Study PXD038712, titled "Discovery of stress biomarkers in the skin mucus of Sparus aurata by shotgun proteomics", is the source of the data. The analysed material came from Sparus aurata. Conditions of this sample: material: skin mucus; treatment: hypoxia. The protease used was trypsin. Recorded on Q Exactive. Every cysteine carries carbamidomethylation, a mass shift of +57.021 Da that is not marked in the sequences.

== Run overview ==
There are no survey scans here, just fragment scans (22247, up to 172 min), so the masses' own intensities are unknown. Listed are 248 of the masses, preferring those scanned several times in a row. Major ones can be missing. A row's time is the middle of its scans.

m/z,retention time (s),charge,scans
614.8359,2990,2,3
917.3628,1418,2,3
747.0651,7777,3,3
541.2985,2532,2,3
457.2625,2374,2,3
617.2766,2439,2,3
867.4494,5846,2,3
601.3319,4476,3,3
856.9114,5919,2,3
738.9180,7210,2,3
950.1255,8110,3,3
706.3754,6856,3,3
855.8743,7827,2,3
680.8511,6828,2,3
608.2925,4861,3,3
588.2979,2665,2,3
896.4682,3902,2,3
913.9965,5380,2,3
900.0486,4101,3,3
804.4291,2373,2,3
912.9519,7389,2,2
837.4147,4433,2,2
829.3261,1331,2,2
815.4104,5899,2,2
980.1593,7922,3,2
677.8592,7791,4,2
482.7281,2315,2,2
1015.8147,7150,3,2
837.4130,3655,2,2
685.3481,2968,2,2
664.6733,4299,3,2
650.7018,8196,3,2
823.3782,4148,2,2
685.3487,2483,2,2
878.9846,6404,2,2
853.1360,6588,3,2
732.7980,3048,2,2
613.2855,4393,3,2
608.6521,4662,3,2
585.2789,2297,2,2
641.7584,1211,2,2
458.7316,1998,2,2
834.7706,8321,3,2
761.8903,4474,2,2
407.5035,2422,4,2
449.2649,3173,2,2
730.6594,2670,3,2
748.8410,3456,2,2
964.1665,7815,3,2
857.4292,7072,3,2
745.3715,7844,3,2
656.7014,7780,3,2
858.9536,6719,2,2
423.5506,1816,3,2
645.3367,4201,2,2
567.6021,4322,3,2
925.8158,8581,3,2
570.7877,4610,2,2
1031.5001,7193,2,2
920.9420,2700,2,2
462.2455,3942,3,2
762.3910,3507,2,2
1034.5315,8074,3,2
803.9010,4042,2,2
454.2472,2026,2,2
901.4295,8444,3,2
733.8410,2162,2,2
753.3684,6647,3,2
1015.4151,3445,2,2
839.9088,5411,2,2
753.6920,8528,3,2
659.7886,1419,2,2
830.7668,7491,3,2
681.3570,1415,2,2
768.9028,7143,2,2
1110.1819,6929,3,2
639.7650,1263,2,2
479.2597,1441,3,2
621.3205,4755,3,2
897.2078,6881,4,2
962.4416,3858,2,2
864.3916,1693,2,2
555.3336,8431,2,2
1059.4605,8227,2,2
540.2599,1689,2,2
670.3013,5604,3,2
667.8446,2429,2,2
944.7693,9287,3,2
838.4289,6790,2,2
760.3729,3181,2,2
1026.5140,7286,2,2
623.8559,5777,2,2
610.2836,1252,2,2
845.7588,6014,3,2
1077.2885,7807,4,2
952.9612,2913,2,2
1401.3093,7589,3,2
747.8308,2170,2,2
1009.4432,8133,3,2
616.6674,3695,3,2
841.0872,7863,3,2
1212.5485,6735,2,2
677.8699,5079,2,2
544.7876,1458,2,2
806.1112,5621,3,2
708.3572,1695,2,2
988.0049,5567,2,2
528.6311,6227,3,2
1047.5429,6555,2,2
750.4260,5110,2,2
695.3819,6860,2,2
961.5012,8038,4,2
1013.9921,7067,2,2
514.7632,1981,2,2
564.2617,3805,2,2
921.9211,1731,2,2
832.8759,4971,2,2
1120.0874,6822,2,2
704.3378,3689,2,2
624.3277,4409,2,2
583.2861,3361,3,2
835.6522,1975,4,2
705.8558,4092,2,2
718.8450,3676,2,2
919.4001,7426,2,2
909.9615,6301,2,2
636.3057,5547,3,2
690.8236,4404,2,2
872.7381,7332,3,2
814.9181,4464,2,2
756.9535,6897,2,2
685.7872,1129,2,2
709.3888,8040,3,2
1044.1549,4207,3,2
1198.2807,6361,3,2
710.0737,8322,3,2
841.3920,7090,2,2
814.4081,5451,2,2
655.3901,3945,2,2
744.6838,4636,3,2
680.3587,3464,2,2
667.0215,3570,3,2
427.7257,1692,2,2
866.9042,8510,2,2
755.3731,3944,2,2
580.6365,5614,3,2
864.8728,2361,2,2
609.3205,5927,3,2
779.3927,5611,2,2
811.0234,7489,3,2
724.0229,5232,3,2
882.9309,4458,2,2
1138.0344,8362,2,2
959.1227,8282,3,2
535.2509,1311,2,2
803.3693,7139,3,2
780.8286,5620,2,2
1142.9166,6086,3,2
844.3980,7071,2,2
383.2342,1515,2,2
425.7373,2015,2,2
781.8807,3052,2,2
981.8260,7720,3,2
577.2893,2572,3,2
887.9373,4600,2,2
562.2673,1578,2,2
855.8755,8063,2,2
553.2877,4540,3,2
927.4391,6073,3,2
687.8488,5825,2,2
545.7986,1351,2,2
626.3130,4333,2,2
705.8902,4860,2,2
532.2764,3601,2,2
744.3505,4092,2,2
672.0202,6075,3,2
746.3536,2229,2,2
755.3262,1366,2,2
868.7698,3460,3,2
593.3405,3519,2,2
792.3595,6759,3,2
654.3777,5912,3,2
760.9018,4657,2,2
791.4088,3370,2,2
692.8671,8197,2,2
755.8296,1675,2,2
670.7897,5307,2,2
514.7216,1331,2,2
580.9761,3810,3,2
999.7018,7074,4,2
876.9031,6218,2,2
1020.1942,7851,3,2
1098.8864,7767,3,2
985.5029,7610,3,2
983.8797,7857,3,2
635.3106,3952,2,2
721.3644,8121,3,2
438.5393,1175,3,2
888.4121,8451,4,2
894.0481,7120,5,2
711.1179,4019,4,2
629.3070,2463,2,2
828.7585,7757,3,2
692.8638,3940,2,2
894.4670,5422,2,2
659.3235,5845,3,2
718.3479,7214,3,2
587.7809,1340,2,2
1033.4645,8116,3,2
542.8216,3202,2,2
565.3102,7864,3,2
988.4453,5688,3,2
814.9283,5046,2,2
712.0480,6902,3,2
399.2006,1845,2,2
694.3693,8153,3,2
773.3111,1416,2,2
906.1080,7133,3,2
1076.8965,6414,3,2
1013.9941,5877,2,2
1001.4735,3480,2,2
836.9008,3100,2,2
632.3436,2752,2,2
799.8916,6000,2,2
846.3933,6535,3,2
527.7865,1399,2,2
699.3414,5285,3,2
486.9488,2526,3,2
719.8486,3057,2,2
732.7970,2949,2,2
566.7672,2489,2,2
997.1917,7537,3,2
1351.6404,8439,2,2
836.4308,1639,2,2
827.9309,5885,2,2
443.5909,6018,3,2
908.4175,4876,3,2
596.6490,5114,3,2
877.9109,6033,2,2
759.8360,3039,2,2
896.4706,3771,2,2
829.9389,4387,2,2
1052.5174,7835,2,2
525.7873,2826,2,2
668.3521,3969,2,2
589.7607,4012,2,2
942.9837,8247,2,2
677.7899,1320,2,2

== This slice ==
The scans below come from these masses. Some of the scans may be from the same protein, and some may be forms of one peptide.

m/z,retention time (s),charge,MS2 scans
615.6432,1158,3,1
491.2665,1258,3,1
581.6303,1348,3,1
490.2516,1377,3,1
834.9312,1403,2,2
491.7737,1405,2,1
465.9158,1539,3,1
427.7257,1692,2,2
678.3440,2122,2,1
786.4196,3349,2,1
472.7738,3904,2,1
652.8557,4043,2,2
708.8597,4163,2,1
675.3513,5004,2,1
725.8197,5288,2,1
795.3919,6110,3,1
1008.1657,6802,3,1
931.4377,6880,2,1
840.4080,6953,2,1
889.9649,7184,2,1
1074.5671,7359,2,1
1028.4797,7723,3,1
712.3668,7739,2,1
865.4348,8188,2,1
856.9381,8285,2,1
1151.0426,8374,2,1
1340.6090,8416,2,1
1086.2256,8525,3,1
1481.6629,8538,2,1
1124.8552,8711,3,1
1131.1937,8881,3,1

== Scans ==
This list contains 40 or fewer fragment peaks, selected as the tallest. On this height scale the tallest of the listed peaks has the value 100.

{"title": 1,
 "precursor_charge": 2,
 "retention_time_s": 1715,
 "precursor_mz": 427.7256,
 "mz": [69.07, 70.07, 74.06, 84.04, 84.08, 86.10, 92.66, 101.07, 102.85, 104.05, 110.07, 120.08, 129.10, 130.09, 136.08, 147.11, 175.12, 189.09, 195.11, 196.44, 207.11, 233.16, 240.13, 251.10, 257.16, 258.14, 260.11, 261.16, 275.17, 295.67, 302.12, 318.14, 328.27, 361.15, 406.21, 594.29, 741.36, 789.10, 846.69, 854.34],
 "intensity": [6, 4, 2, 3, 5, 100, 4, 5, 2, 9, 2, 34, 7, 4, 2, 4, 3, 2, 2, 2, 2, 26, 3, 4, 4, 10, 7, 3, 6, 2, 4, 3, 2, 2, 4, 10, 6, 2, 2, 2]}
First choice: IFSTMQK 98%
From: Inositol-1-monophosphatase (LOC115570187, A0A671WGG2)
Peaks accounted for: 86.10 -> L/I immonium, 120.08 -> F immonium, 233.16 -> a2, 594.29 -> y5, 258.14 -> y2-NH3, 104.05 -> M immonium, 129.10 -> y1-H2O, 260.11 -> internal MQ, 275.17 -> y2, 741.36 -> y6, 84.08 -> K-NH3 immonium, 101.07 -> Q immonium, 147.11 -> y1, 406.21 -> y3, 257.16 -> y2-H2O, 130.09 -> y1-NH3, 84.04 -> Q-NH3 immonium, 261.16 -> b2, 189.09 -> internal ST, 74.06 -> T immonium, 361.15 -> internal TMQ

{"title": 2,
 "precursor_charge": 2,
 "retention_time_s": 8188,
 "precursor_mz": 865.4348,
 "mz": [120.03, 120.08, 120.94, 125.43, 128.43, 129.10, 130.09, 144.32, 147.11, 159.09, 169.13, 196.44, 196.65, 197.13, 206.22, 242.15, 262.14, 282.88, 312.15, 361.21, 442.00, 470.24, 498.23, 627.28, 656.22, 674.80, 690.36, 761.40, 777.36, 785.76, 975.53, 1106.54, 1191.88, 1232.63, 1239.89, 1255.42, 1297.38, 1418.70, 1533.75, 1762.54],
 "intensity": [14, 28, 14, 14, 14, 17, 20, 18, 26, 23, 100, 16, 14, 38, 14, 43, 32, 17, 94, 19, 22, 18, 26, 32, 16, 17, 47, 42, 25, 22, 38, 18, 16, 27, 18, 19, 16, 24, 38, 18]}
First choice: PVDWEQTLASLEVDK 99%
From: Deoxyribodipyrimidine photo-lyase (cpdp, A0A671ULS9)
Peaks accounted for: 169.13 -> a2, 312.15 -> b3, 690.36 -> y6, 761.40 -> y7, 975.53 -> y9, 197.13 -> b2, 1533.75 -> y13, 627.28 -> b5, 262.14 -> y2, 1232.63 -> y11, 147.11 -> y1, 498.23 -> b4, 159.09 -> W immonium, 130.09 -> y1-NH3, 361.21 -> y3, 470.24 -> a4, 129.10 -> y1-H2O

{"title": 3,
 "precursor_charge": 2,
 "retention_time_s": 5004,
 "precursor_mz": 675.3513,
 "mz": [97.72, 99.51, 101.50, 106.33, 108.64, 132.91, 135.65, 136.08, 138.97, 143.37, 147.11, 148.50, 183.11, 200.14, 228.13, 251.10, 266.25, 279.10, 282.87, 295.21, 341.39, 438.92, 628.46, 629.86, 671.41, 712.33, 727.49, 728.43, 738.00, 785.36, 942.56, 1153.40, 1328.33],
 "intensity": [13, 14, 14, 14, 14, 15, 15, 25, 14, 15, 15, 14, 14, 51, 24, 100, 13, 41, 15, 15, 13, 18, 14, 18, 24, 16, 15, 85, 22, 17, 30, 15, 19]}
First choice: DYETLGPLQVSK 90%
From: Electron transfer flavoprotein subunit beta (ETFB, A0A671Y1S7)
Peaks accounted for: 251.10 -> a2, 728.43 -> y7, 200.14 -> internal QV-CO, 279.10 -> b2, 942.56 -> y9, 136.08 -> Y immonium, 671.41 -> y6, 228.13 -> internal QV, 147.11 -> y1

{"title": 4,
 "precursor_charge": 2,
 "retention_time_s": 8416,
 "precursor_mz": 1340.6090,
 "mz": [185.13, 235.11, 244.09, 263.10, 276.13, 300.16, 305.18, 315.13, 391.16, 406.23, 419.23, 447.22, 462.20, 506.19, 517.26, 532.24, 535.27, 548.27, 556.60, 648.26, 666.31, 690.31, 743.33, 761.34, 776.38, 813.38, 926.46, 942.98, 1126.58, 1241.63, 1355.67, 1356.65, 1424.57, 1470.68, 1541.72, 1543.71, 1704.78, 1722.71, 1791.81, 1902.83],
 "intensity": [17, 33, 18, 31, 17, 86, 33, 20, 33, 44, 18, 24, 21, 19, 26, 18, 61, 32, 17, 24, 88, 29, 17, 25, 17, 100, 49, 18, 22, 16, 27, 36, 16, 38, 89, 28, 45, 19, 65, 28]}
First choice: ALDFQDAQSYADDNSLLFMETSAK 99%
From: a variant or close relative of small monomeric GTPase (RAB5C, A0A671XSQ8)
Peaks accounted for: 813.38 -> y7, 1541.72 -> y14, 666.31 -> y6, 300.16 -> b3, 1791.81 -> y16, 535.27 -> y5, 926.46 -> y8, 1704.78 -> y15, 406.23 -> y4, 1470.68 -> y13, 305.18 -> y3, 235.11 -> internal YA, 391.16 -> internal DFQ, 263.10 -> internal DF, 690.31 -> b6, 1902.83 -> y17-NH3, 517.26 -> y5-H2O, 761.34 -> b7, 447.22 -> b4, 1126.58 -> y10, 462.20 -> internal FQDA, 315.13 -> internal QDA, 506.19 -> internal DFQD, 244.09 -> internal QD, 419.23 -> a4, 276.13 -> internal FQ, 185.13 -> b2, 743.33 -> b7-H2O

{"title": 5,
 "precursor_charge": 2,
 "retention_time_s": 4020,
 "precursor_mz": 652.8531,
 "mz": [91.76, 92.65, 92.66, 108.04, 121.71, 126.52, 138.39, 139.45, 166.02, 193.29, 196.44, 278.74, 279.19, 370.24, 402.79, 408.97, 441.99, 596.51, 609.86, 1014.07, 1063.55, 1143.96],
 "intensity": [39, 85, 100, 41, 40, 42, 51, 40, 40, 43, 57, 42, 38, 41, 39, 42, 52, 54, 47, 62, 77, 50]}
First choice: LQKLM[+15.9949]QERDK 35% / anything else 65%
From: Uncharacterized LOC115567583 (si:ch73-95l15.5, A0A671VA61), if the peptide is right
Peaks accounted for: 1063.55 -> y8, 370.24 -> b3

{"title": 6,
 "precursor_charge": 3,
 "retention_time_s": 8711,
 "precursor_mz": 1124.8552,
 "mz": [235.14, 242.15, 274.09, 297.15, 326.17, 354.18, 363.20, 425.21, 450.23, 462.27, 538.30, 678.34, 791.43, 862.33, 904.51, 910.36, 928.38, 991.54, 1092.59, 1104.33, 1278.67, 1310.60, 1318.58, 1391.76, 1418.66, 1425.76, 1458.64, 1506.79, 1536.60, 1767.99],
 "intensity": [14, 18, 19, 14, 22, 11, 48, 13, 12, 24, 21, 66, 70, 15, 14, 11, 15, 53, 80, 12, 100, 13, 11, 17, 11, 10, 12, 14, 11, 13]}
First choice: QLPGAAGAGDNNNEDEEGQNLWTSILSEVSTR 90%
From: Dynein light intermediate chain (DYNC1LI2, A0A671TMC1)
Peaks accounted for: 1278.67 -> y11, 1092.59 -> y10, 791.43 -> y7, 678.34 -> y6, 991.54 -> y9, 363.20 -> y3, 462.27 -> y4, 538.30 -> b6, 242.15 -> b2, 1391.76 -> y12, 297.15 -> internal PGAA, 904.51 -> y8, 425.21 -> internal PGAAGA, 450.23 -> b5-NH3, 354.18 -> internal PGAAG

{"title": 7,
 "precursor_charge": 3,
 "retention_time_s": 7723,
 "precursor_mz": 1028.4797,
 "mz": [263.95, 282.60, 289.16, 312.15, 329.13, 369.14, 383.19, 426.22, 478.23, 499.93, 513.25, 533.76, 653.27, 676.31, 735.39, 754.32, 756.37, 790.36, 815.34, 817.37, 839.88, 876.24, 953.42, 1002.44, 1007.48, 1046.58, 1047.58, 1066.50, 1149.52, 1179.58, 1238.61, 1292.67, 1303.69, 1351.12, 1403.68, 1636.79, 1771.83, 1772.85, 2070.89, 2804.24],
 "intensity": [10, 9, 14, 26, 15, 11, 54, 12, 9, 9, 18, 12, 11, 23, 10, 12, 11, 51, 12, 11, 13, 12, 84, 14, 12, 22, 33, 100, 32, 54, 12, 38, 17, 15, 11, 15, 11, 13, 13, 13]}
First choice: APVDPSSYGQFYGGDSYIILYNYSHGGR 99%
From: Gelsolin (GSN, A0A671YZN2)
Peaks accounted for: 1066.50 -> y9, 953.42 -> y8, 383.19 -> b4, 1179.58 -> y10, 790.36 -> y7, 1292.67 -> y11, 1149.52 -> b11, 312.15 -> internal PVD, 676.31 -> y6, 513.25 -> y5, 1351.12 -> y24(2+), 1002.44 -> b10, 289.16 -> y3, 1772.85 -> y16 M+1, 533.76 -> y9(2+), 426.22 -> y4, 817.37 -> b8, 1771.83 -> y16

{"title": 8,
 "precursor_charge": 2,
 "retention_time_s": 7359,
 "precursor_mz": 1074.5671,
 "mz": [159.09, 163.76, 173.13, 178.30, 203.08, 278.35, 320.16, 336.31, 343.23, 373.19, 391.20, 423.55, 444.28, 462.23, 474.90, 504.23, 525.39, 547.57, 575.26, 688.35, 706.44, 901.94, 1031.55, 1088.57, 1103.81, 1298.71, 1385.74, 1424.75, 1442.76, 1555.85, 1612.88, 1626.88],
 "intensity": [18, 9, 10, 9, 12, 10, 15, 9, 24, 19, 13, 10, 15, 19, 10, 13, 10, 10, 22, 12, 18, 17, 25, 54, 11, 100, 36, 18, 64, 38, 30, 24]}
First choice: MAFTAALGSPIGPFQQSTPVK 90%
From: C1q domain-containing protein (LOC115595344, A0A671VS32)
Peaks accounted for: 1298.71 -> y12, 1442.76 -> y14, 1088.57 -> y10, 1555.85 -> y15, 1385.74 -> y13, 1031.55 -> y9, 343.23 -> y3, 1626.88 -> y16, 575.26 -> b6-H2O, 373.19 -> internal PFQ, 1424.75 -> y14-H2O, 320.16 -> internal AFT, 444.28 -> y4, 504.23 -> b5-H2O, 391.20 -> internal AFTA, 203.08 -> b2, 688.35 -> b7-H2O

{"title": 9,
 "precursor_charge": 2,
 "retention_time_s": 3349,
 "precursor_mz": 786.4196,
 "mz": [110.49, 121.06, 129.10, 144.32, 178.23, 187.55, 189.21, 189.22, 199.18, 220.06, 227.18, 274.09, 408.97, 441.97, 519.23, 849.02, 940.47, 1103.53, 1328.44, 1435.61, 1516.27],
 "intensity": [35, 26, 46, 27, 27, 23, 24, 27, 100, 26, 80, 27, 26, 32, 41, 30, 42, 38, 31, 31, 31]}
First choice: LLLEYTGTKYENK 90%
From: glutathione transferase (GSTM3, A0A671TME4)
Peaks accounted for: 199.18 -> a2, 227.18 -> b2, 129.10 -> y1-H2O, 940.47 -> y8, 1103.53 -> y9

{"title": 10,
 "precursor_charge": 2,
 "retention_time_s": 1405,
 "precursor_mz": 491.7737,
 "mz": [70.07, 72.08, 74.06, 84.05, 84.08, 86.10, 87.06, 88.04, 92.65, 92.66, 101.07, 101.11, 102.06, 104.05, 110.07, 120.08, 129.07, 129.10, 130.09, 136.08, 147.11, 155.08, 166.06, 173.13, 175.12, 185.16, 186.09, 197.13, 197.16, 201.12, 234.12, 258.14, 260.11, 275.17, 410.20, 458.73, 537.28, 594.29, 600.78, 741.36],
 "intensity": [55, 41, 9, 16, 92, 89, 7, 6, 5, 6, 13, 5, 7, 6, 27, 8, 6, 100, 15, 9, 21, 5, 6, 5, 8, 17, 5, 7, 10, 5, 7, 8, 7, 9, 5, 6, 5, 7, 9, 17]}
Compared with scan 1, the neutral mass is about 128.10 Da heavier. Shared peaks include scan 1's y1, y2, y5 and y6.
First choice: KIFSTMQK 98%
From: Inositol-1-monophosphatase (LOC115570187, A0A671WGG2)
Peaks accounted for: 129.10 -> y1-H2O, 84.08 -> K-NH3 immonium, 86.10 -> L/I immonium, 147.11 -> y1, 741.36 -> y6, 84.05 -> Q-NH3 immonium, 130.09 -> y1-NH3, 101.07 -> Q immonium, 74.06 -> T immonium, 275.17 -> y2, 120.08 -> F immonium, 258.14 -> y2-NH3, 594.29 -> y5, 104.05 -> M immonium, 410.20 -> b7-NH3(2+), 101.11 -> a1

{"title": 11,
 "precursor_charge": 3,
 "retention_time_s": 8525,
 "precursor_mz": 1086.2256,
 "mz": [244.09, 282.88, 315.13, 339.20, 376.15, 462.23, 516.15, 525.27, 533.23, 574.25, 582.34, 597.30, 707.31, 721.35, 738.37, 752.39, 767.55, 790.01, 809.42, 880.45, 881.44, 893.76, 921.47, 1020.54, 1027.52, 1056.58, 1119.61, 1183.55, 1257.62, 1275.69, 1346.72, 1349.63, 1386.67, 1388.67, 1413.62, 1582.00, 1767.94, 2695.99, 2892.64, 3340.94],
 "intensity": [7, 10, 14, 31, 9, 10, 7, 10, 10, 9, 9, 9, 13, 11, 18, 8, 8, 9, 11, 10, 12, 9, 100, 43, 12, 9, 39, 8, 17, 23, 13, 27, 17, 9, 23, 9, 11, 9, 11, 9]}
First choice: ALQDPNVAAFMVEPIQGEAGVVVPDQGYLTK 90%
From: Ornithine aminotransferase, mitochondrial (OAT, A0A671Y5D7)
Peaks accounted for: 921.47 -> y8, 1020.54 -> y9, 1119.61 -> y10, 339.20 -> internal PIQ, 1275.69 -> y12, 738.37 -> b7, 1386.67 -> b13, 1257.62 -> b12, 315.13 -> internal QGE, 1346.72 -> y13, 1027.52 -> b10, 809.42 -> b8, 721.35 -> b7-NH3, 880.45 -> b9, 462.23 -> internal QGYL, 525.27 -> b5, 244.09 -> internal QD

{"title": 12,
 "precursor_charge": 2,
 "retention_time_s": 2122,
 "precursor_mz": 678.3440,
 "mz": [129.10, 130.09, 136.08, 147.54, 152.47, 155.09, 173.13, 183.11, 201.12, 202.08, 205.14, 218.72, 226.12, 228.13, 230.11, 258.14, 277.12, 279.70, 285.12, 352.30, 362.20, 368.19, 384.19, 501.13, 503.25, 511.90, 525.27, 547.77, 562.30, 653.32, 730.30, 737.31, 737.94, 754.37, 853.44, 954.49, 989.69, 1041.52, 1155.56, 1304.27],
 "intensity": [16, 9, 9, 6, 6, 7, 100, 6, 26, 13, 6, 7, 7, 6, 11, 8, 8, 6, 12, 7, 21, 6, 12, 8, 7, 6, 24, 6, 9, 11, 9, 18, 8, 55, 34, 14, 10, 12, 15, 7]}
First choice: SLNSTVTQYSQK 99%
From: Tropomyosin 1 (TPM1, A0A671XSG1)
Peaks accounted for: 173.13 -> a2, 754.37 -> y6, 853.44 -> y7, 201.12 -> b2, 525.27 -> y4, 362.20 -> y3, 129.10 -> y1-H2O, 1155.56 -> y10, 954.49 -> y8, 202.08 -> internal NS, 1041.52 -> y9, 384.19 -> b4-H2O, 653.32 -> y5, 230.11 -> internal TQ, 130.09 -> y1-NH3, 136.08 -> Y immonium, 258.14 -> y2-NH3, 503.25 -> b5, 228.13 -> internal LN, 183.11 -> b2-H2O

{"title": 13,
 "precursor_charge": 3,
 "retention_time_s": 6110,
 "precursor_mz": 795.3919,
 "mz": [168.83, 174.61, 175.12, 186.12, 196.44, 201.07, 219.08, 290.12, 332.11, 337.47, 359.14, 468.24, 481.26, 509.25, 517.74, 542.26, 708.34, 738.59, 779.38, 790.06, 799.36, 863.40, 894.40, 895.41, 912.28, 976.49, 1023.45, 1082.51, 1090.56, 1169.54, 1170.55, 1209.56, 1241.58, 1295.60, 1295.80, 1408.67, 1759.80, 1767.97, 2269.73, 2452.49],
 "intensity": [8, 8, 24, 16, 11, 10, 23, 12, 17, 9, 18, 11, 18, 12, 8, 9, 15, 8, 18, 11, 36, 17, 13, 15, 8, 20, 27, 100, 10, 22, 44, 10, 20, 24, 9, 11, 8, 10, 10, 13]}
First choice: [-17.0265]-QLFHPEQLISGKEDAANNYAR 90%
From: a variant or close relative of Tubulin alpha chain (LOC115577038, A0A671YW87)
Peaks accounted for: 1023.45 -> y9, 1295.60 -> y12, 175.12 -> y1, 976.49 -> b8, 481.26 -> a4, 779.38 -> y7, 863.40 -> b7, 708.34 -> y6, 894.40 -> y8, 509.25 -> b4, 1408.67 -> y13, 468.24 -> internal PEQL

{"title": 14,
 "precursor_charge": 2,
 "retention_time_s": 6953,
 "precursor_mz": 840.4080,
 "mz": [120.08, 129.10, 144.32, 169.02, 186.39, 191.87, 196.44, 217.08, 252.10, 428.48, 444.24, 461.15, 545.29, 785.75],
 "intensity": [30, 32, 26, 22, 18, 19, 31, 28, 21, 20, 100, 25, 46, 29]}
First choice: [+42.0106]-SSEEDFSLVVTPAEK 60% / anything else 40%
From: Interferon-induced protein 35 (IFI35, A0A671X926), if the peptide is right
Peaks accounted for: 444.24 -> y4, 545.29 -> y5, 129.10 -> y1-H2O, 120.08 -> F immonium, 217.08 -> b2, 461.15 -> internal SEED

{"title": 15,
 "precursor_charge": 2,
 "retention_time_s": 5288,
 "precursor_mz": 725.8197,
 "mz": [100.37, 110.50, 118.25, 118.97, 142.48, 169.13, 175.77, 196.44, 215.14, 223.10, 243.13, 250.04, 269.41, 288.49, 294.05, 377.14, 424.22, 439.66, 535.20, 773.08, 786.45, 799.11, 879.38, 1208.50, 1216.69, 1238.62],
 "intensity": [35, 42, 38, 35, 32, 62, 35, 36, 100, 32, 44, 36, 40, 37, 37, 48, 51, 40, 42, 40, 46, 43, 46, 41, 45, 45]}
First choice: ELTDNFCFYNK 60% / anything else 40%
From: Deoxyribodipyrimidine photo-lyase (cpdp, A0A671ULS9), if the peptide is right
Peaks accounted for: 215.14 -> a2, 424.22 -> y3, 243.13 -> b2, 1208.50 -> y9

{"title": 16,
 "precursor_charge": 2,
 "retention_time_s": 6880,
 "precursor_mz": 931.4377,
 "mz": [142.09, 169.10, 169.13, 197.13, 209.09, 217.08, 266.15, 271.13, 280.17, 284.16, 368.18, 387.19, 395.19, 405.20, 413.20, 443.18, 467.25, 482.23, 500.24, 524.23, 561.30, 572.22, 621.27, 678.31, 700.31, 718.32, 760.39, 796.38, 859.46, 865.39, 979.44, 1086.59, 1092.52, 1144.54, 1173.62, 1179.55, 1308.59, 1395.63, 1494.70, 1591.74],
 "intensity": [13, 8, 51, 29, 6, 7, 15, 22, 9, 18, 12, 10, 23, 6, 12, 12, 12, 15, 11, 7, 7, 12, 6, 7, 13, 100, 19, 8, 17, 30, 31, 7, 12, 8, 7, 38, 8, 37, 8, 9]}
First choice: [+42.0106]-VEPVSESINFPSEEEK 99%
From: Isoleucine--tRNA ligase, cytoplasmic (IARS1, A0A671U5C9)
Peaks accounted for: 718.32 -> y6, 169.13 -> internal PV-CO, 1179.55 -> y10, 1395.63 -> y12, 979.44 -> y8, 865.39 -> y7, 197.13 -> internal PV, 271.13 -> b2, 284.16 -> internal PVS, 266.15 -> internal PVS-H2O, 700.31 -> y6-H2O, 142.09 -> b1, 1092.52 -> y9, 443.18 -> internal PSEE, 572.22 -> internal PSEEE, 467.25 -> b4, 368.18 -> b3, 413.20 -> internal EPVS, 500.24 -> internal PVSES, 387.19 -> y3-H2O, 1591.74 -> y14, 1494.70 -> y13, 1308.59 -> y11, 1144.54 -> b10, 796.38 -> y14(2+), 217.08 -> internal SE, 621.27 -> y5, 405.20 -> y3
Further peaks fit a co-eluting peptide: AASTSAPAPASTSSGDLFSNIVAQGETVR, 3+, precursor 931.46. Ions: 561.30 -> y5, 760.39 -> y7, 859.46 -> y8, 1086.59 -> y10, 1173.62 -> y11

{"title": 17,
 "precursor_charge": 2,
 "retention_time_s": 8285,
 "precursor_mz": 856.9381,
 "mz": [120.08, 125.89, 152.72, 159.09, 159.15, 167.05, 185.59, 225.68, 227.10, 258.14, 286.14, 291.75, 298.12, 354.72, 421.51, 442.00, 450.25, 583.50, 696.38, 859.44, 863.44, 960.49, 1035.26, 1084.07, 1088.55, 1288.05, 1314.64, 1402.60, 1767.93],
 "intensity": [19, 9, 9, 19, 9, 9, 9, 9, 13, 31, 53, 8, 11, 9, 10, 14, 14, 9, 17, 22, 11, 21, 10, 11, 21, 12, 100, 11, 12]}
First choice: DGLLPEQTYFVGFAR 99%
From: Glucose-6-phosphate 1-dehydrogenase (G6PD, A0A671W2T6)
Peaks accounted for: 1314.64 -> y11, 286.14 -> b3, 258.14 -> a3, 859.44 -> y7, 1088.55 -> y9, 960.49 -> y8, 120.08 -> F immonium, 696.38 -> y6, 450.25 -> y4, 227.10 -> internal PE

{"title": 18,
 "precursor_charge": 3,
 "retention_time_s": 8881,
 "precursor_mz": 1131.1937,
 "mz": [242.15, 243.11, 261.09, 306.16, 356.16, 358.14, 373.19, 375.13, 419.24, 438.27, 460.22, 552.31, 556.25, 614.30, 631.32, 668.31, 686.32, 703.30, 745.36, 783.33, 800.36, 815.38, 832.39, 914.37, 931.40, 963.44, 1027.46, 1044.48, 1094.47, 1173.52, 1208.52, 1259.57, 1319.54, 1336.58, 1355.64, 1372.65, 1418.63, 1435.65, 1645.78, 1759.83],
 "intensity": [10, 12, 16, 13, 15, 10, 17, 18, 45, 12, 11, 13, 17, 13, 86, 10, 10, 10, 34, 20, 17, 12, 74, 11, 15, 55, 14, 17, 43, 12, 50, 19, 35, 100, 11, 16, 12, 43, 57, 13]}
First choice: QLMSNPEMLSQIMENPLVQNMMSNPDLMR 99%
From: Ubiquilin-4 (UBQLN4, A0A671V679)
Peaks accounted for: 1336.58 -> y11, 631.32 -> y5, 832.39 -> y7, 1645.78 -> y14, 963.44 -> y8, 1208.52 -> y10, 419.24 -> y3, 1094.47 -> y9, 1435.65 -> y12, 1319.54 -> y11-NH3, 745.36 -> y6, 783.33 -> b7-NH3, 1259.57 -> b11, 375.13 -> internal MEN, 800.36 -> b7, 373.19 -> b3, 556.25 -> b5-H2O, 1044.48 -> b9, 261.09 -> internal EM, 1372.65 -> b12, 931.40 -> b8, 356.16 -> b3-NH3, 1027.46 -> b9-NH3, 1759.83 -> y15, 552.31 -> internal PLVQN, 614.30 -> y5-NH3, 306.16 -> y2, 438.27 -> internal PLVQ, 243.11 -> internal QN, 1418.63 -> y12-NH3, 914.37 -> b8-NH3, 1355.64 -> b12-NH3, 460.22 -> b4, 358.14 -> internal PEM, 242.15 -> b2, 686.32 -> internal PEMLSQ

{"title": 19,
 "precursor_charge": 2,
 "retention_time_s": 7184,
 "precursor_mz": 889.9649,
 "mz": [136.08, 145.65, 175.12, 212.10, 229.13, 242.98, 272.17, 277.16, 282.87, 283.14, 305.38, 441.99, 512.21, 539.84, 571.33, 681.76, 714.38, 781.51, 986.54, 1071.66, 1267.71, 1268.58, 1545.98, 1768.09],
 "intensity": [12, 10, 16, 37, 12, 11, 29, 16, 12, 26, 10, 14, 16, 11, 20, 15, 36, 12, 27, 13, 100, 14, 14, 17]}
First choice: NDPNAPALSQLSPWIR 90%
From: Deoxyribodipyrimidine photo-lyase (cpdp, A0A671ULS9)
Peaks accounted for: 1267.71 -> y11, 986.54 -> y8, 283.14 -> internal PNA, 571.33 -> y4, 175.12 -> y1, 512.21 -> b5

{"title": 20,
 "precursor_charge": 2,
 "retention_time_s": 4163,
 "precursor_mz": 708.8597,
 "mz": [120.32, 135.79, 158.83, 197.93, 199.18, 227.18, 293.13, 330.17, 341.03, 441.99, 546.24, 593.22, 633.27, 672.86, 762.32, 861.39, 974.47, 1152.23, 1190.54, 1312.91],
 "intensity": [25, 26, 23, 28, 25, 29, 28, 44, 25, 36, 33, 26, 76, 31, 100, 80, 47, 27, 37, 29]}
First choice: LLSELVESPNCR 99%
From: NACHT domain-containing protein (A0A671WAR5)
Peaks accounted for: 762.32 -> y6, 861.39 -> y7, 633.27 -> y5, 974.47 -> y8, 330.17 -> internal LSE, 1190.54 -> y10, 546.24 -> y4, 227.18 -> b2, 199.18 -> a2

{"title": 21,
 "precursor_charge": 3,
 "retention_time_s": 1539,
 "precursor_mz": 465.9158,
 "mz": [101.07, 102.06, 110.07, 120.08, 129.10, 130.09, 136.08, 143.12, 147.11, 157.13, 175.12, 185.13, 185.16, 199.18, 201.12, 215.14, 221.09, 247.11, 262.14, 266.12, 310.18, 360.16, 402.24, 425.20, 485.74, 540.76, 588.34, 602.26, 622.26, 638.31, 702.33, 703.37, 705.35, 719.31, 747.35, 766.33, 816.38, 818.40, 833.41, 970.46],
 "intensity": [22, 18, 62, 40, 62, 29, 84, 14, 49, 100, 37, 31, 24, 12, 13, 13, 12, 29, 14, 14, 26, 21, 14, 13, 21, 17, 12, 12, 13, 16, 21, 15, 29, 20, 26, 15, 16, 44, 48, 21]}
First choice: ALLQHQSSENLR 99%
From: Rho-associated protein kinase 2 (ROCK2, A0A671WEK3)
Peaks accounted for: 157.13 -> a2, 110.07 -> H immonium, 833.41 -> y7, 175.12 -> y1, 185.13 -> b2, 705.35 -> y6, 101.07 -> Q immonium, 970.46 -> y8, 485.74 -> y8(2+), 102.06 -> E immonium, 540.76 -> y9-H2O(2+), 816.38 -> y7-NH3, 402.24 -> y3

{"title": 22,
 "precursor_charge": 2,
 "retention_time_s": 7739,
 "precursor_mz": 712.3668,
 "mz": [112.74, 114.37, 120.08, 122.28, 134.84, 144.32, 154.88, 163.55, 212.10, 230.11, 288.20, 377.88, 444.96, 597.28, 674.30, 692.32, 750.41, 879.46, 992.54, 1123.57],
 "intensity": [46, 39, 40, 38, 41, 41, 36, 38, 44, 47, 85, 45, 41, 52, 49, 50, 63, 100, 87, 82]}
First choice: AGTAMLESFIDLR 99%
From: Deoxyribodipyrimidine photo-lyase (cpdp, A0A671ULS9)
Peaks accounted for: 879.46 -> y7, 992.54 -> y8, 288.20 -> y2, 1123.57 -> y9, 750.41 -> y6, 230.11 -> b3, 212.10 -> b3-H2O, 120.08 -> F immonium

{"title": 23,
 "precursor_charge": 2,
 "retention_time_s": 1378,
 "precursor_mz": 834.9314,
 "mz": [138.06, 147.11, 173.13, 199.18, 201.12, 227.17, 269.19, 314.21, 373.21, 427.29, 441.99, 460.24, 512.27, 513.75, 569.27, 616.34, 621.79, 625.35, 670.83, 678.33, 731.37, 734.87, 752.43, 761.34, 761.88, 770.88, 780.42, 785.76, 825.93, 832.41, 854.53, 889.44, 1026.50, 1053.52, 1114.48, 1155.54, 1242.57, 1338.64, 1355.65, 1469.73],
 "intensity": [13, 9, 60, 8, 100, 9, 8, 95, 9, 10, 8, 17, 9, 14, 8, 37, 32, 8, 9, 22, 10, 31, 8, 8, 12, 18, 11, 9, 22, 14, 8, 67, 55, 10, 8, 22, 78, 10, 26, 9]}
First choice: SIIISEHGTDRSPEK 99%
From: Inositol-1-monophosphatase (LOC115570187, A0A671WGG2)
Peaks accounted for: 201.12 -> b2, 314.21 -> b3, 1242.57 -> y11, 889.44 -> y8, 173.13 -> a2, 1026.50 -> y9, 616.34 -> y5, 621.79 -> y11(2+), 734.87 -> y13(2+), 1355.65 -> y12, 678.33 -> y12(2+), 1155.54 -> y10, 825.93 -> parent-H2O(2+), 460.24 -> y4, 513.75 -> y9(2+), 832.41 -> y7, 761.88 -> b14(2+), 780.42 -> b7, 1053.52 -> b10, 1338.64 -> y12-NH3, 427.29 -> b4, 731.37 -> y6, 373.21 -> y3, 147.11 -> y1, 227.17 -> internal II, 199.18 -> internal II-CO, 752.43 -> a7, 569.27 -> y10-H2O(2+), 625.35 -> b6-H2O

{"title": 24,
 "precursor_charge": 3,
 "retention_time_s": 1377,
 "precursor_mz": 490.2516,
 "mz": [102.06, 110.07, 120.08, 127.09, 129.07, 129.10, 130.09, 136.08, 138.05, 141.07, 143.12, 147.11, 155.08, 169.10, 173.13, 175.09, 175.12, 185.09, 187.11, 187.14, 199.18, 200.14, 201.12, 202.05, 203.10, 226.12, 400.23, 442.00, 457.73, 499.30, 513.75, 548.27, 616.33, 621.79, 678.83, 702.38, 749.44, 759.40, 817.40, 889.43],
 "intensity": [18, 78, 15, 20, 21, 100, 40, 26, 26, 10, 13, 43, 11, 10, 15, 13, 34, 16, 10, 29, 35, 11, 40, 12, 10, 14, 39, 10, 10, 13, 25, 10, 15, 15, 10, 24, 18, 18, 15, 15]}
Relative to scan 23, this peptide measures about 200.12 Da lighter. Shared peaks include scan 23's y1, y5, y8, y9(2+) and y11(2+).
First choice: IISEHGTDRSPEK 99%
From: Inositol-1-monophosphatase (LOC115570187, A0A671WGG2)
Peaks accounted for: 129.10 -> y1-H2O, 110.07 -> H immonium, 147.11 -> y1, 130.09 -> y1-NH3, 199.18 -> a2, 513.75 -> y9(2+), 102.06 -> E immonium, 889.43 -> y8, 621.79 -> y11(2+), 616.33 -> y5, 187.11 -> y3(2+)

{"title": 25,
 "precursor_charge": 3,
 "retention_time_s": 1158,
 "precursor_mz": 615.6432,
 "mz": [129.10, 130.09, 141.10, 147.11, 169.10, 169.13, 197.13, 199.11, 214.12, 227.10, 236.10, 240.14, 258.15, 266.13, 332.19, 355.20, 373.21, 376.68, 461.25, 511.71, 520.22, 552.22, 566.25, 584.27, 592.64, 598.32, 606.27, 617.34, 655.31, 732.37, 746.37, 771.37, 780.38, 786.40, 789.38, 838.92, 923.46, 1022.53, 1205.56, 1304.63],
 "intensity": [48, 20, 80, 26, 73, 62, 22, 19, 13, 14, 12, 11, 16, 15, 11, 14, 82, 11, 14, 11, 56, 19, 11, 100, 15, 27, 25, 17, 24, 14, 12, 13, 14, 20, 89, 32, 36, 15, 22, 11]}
First choice: APVSTTEHVHSTPQPEK 99%
From: 5'-(N(7)-methylguanosine 5'-triphospho)-[mRNA] hydrolase (DCP1A, A0A671VZC5)
Peaks accounted for: 789.38 -> y14(2+), 373.21 -> y3, 141.10 -> a2, 169.10 -> b2, 169.13 -> internal PV-CO, 129.10 -> y1-H2O, 923.46 -> y8, 838.92 -> y15(2+), 598.32 -> y5, 147.11 -> y1, 197.13 -> internal PV, 130.09 -> y1-NH3, 786.40 -> y7, 199.11 -> internal TP, 258.15 -> y2-H2O, 1022.53 -> y9, 227.10 -> internal PE, 355.20 -> b4, 780.38 -> y14-H2O(2+)

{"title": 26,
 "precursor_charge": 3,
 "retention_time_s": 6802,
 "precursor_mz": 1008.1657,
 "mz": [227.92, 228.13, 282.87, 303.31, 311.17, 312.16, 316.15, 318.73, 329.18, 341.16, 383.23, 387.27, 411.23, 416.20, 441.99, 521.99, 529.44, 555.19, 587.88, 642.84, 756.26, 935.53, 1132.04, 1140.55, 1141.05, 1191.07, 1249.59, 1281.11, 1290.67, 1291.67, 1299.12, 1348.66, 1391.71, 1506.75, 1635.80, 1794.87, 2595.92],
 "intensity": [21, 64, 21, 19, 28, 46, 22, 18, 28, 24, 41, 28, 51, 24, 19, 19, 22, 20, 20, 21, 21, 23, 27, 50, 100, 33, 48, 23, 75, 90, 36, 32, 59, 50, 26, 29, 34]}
First choice: QVTVVDTPGWFSAQDTPEEYKQELVR 90%
From: GTPase IMAP family member 9-like (gimap4, A0A671VU10)
Peaks accounted for: 1141.05 -> y19(2+) M+1, 1291.67 -> y10 M+1, 1290.67 -> y10, 228.13 -> b2, 1391.71 -> y11, 411.23 -> b4-NH3, 1506.75 -> y12, 1140.55 -> y19(2+), 312.16 -> b3-NH3, 1191.07 -> y20(2+), 387.27 -> y3, 311.17 -> b3-H2O, 329.18 -> b3, 1132.04 -> y19-NH3(2+), 341.16 -> internal PGW, 935.53 -> y7, 316.15 -> internal VDT

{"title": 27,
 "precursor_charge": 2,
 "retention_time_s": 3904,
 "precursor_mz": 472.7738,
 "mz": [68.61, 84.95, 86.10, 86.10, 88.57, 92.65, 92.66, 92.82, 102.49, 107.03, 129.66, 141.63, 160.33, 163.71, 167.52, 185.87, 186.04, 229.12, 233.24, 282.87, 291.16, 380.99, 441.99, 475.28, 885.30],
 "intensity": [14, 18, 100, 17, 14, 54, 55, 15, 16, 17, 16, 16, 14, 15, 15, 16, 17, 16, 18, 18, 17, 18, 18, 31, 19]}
First choice: IDLQALSGK 90%
From: Isoleucine--tRNA ligase, cytoplasmic (IARS1, A0A671U5C9)
Peaks accounted for: 86.10 -> L/I immonium, 475.28 -> y5, 291.16 -> y3, 229.12 -> b2

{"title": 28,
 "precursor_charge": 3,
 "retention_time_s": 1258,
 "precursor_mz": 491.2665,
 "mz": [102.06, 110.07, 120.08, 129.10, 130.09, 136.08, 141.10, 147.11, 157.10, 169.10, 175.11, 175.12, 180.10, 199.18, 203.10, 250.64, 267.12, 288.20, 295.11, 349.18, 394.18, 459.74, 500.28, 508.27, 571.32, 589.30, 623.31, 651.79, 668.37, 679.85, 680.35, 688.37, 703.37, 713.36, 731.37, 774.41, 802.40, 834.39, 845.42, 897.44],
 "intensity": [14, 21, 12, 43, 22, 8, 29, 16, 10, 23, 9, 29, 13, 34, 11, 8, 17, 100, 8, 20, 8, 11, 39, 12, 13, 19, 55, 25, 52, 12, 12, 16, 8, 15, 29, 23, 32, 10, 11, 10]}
First choice: IITEQRPVADSSR 99%
From: VWFA domain-containing protein (A0A671VD88)
Peaks accounted for: 623.31 -> y11(2+), 199.18 -> a2, 175.12 -> y1, 731.37 -> y7, 349.18 -> y3, 713.36 -> y7-H2O, 102.06 -> E immonium, 508.27 -> y9(2+), 680.35 -> y12(2+) M+1, 679.85 -> y12(2+)

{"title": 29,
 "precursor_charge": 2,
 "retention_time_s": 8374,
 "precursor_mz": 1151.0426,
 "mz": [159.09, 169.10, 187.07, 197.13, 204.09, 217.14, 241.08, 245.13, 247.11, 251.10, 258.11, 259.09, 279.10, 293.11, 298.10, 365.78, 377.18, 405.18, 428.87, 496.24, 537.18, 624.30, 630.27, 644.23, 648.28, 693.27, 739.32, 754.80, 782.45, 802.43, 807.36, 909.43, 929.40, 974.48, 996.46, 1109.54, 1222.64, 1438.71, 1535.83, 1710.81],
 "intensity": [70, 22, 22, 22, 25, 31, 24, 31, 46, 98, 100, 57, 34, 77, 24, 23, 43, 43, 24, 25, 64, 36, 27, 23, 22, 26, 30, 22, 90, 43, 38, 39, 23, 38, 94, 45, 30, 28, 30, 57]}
First choice: AADFWGTNSEILSGLDQEYGK 99%
From: Transport and golgi organization 2 homolog (Drosophila) (TANGO2, A0A671YMG7)
Peaks accounted for: 258.11 -> b3, 996.46 -> y9, 159.09 -> W immonium, 1710.81 -> y16, 1109.54 -> y10, 405.18 -> b4, 377.18 -> a4, 909.43 -> y8, 624.30 -> y5, 1222.64 -> y11, 739.32 -> y6, 1438.71 -> y13, 630.27 -> b6-H2O, 496.24 -> y4, 648.28 -> b6

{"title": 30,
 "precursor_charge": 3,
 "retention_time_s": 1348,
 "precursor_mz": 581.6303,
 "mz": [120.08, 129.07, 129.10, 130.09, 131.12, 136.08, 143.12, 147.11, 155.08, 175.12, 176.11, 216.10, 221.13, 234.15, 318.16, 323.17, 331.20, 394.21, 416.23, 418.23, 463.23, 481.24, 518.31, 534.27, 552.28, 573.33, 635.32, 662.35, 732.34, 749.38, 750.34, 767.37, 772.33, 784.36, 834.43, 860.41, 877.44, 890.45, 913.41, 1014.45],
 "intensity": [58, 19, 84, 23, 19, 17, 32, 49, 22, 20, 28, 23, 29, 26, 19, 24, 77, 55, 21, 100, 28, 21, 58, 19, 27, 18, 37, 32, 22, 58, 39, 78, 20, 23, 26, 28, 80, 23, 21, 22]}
First choice: not identified

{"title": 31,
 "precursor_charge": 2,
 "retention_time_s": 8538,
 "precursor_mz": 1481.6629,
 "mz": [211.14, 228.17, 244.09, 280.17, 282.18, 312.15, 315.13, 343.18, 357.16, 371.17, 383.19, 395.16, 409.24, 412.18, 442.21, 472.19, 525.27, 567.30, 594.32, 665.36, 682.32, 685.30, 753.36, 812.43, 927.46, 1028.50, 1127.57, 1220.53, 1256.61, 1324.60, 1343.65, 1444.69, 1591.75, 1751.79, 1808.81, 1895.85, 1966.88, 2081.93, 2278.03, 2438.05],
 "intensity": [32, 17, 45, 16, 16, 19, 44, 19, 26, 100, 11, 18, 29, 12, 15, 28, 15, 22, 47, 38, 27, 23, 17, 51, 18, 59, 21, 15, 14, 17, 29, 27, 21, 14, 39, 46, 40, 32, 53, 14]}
First choice: DQAPICPVDASGCFTSEVTDFAGQYVK 99%
From: Isoleucine--tRNA ligase, cytoplasmic (IARS1, A0A671U5C9)
Peaks accounted for: 371.17 -> internal PIC, 1028.50 -> y9, 2278.03 -> y21, 812.43 -> y7, 594.32 -> y5, 1895.85 -> y17, 244.09 -> b2, 315.13 -> b3, 1966.88 -> y18, 1808.81 -> y16, 665.36 -> y6, 211.14 -> internal PI, 1343.65 -> y12, 409.24 -> y3, 472.19 -> internal CPVD, 1444.69 -> y13, 682.32 -> internal PICPVD, 357.16 -> internal CPV, 685.30 -> b6, 567.30 -> internal PICPV, 1127.57 -> y10, 1591.75 -> y14, 312.15 -> internal PVD, 395.16 -> b4-NH3, 927.46 -> y8, 1324.60 -> y24(2+), 228.17 -> y2-H2O, 282.18 -> internal API, 525.27 -> b5, 442.21 -> internal APIC, 2438.05 -> y22, 1256.61 -> y11, 1751.79 -> y15, 412.18 -> b4, 383.19 -> internal PVDA

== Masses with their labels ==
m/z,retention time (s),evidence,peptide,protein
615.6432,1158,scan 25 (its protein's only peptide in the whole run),APVSTTEHVHSTPQPEK,DCP1A (rests on one peptide)
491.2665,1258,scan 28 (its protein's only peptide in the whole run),IITEQRPVADSSR,VWFA domain-containing protein (A0A671VD88) (rests on one peptide)
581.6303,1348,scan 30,unassigned,-
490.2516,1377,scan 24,IISEHGTDRSPEK,Inositol-1-monophosphatase (A0A671WGG2)
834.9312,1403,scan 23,SIIISEHGTDRSPEK,Inositol-1-monophosphatase (A0A671WGG2)
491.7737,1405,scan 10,KIFSTMQK,Inositol-1-monophosphatase (A0A671WGG2)
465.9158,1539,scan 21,ALLQHQSSENLR,ROCK2
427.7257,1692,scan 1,IFSTMQK,Inositol-1-monophosphatase (A0A671WGG2)
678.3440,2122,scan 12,SLNSTVTQYSQK,TPM1
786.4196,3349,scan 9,LLLEYTGTKYENK,GSTM3
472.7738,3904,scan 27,IDLQALSGK,IARS1
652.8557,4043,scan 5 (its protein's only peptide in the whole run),LQKLM[+15.9949]QERDK (only a guess),"si:ch73-95l15.5, if the peptide is right (rests on one peptide)"
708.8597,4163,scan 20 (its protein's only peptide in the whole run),LLSELVESPNCR,NACHT domain-containing protein (A0A671WAR5) (rests on one peptide)
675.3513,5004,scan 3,DYETLGPLQVSK,ETFB
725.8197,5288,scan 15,ELTDNFCFYNK (uncertain),"cpdp, if the peptide is right"
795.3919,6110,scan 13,[-17.0265]-QLFHPEQLISGKEDAANNYAR,a variant or close relative of Tubulin alpha chain (A0A671YW87)
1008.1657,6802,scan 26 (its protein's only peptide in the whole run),QVTVVDTPGWFSAQDTPEEYKQELVR,gimap4 (rests on one peptide)
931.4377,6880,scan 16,[+42.0106]-VEPVSESINFPSEEEK,IARS1
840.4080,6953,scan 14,[+42.0106]-SSEEDFSLVVTPAEK (uncertain),"IFI35, if the peptide is right"
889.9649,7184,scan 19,NDPNAPALSQLSPWIR,cpdp
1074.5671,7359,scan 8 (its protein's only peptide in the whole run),MAFTAALGSPIGPFQQSTPVK,C1q domain-containing protein (A0A671VS32) (rests on one peptide)
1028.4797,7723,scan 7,APVDPSSYGQFYGGDSYIILYNYSHGGR,GSN
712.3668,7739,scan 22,AGTAMLESFIDLR,cpdp
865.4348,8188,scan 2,PVDWEQTLASLEVDK,cpdp
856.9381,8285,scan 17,DGLLPEQTYFVGFAR,G6PD
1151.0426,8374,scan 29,AADFWGTNSEILSGLDQEYGK,TANGO2
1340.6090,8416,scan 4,ALDFQDAQSYADDNSLLFMETSAK,a variant or close relative of RAB5C
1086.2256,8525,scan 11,ALQDPNVAAFMVEPIQGEAGVVVPDQGYLTK,OAT
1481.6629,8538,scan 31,DQAPICPVDASGCFTSEVTDFAGQYVK,IARS1
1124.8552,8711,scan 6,QLPGAAGAGDNNNEDEEGQNLWTSILSEVSTR,DYNC1LI2
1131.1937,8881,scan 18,QLMSNPEMLSQIMENPLVQNMMSNPDLMR,UBQLN4

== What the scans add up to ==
- Scans 1, 10, 23 and 24: 4 peptides of Inositol-1-monophosphatase (LOC115570187, A0A671WGG2). These scans cover residues 160-174 and 177-184 of its 284 residues.
- Scans 2, 19 and 22: 3 peptides of Deoxyribodipyrimidine photo-lyase (cpdp, A0A671ULS9). These scans cover residues 288-302, 316-328 and 337-352 of its 547 residues. Scan 15 may belong here too.
- Scans 16, 27 and 31: 3 peptides of Isoleucine--tRNA ligase, cytoplasmic (IARS1, A0A671U5C9). These scans cover residues 28-43, 371-397 and 1173-1181 of its 1294 residues.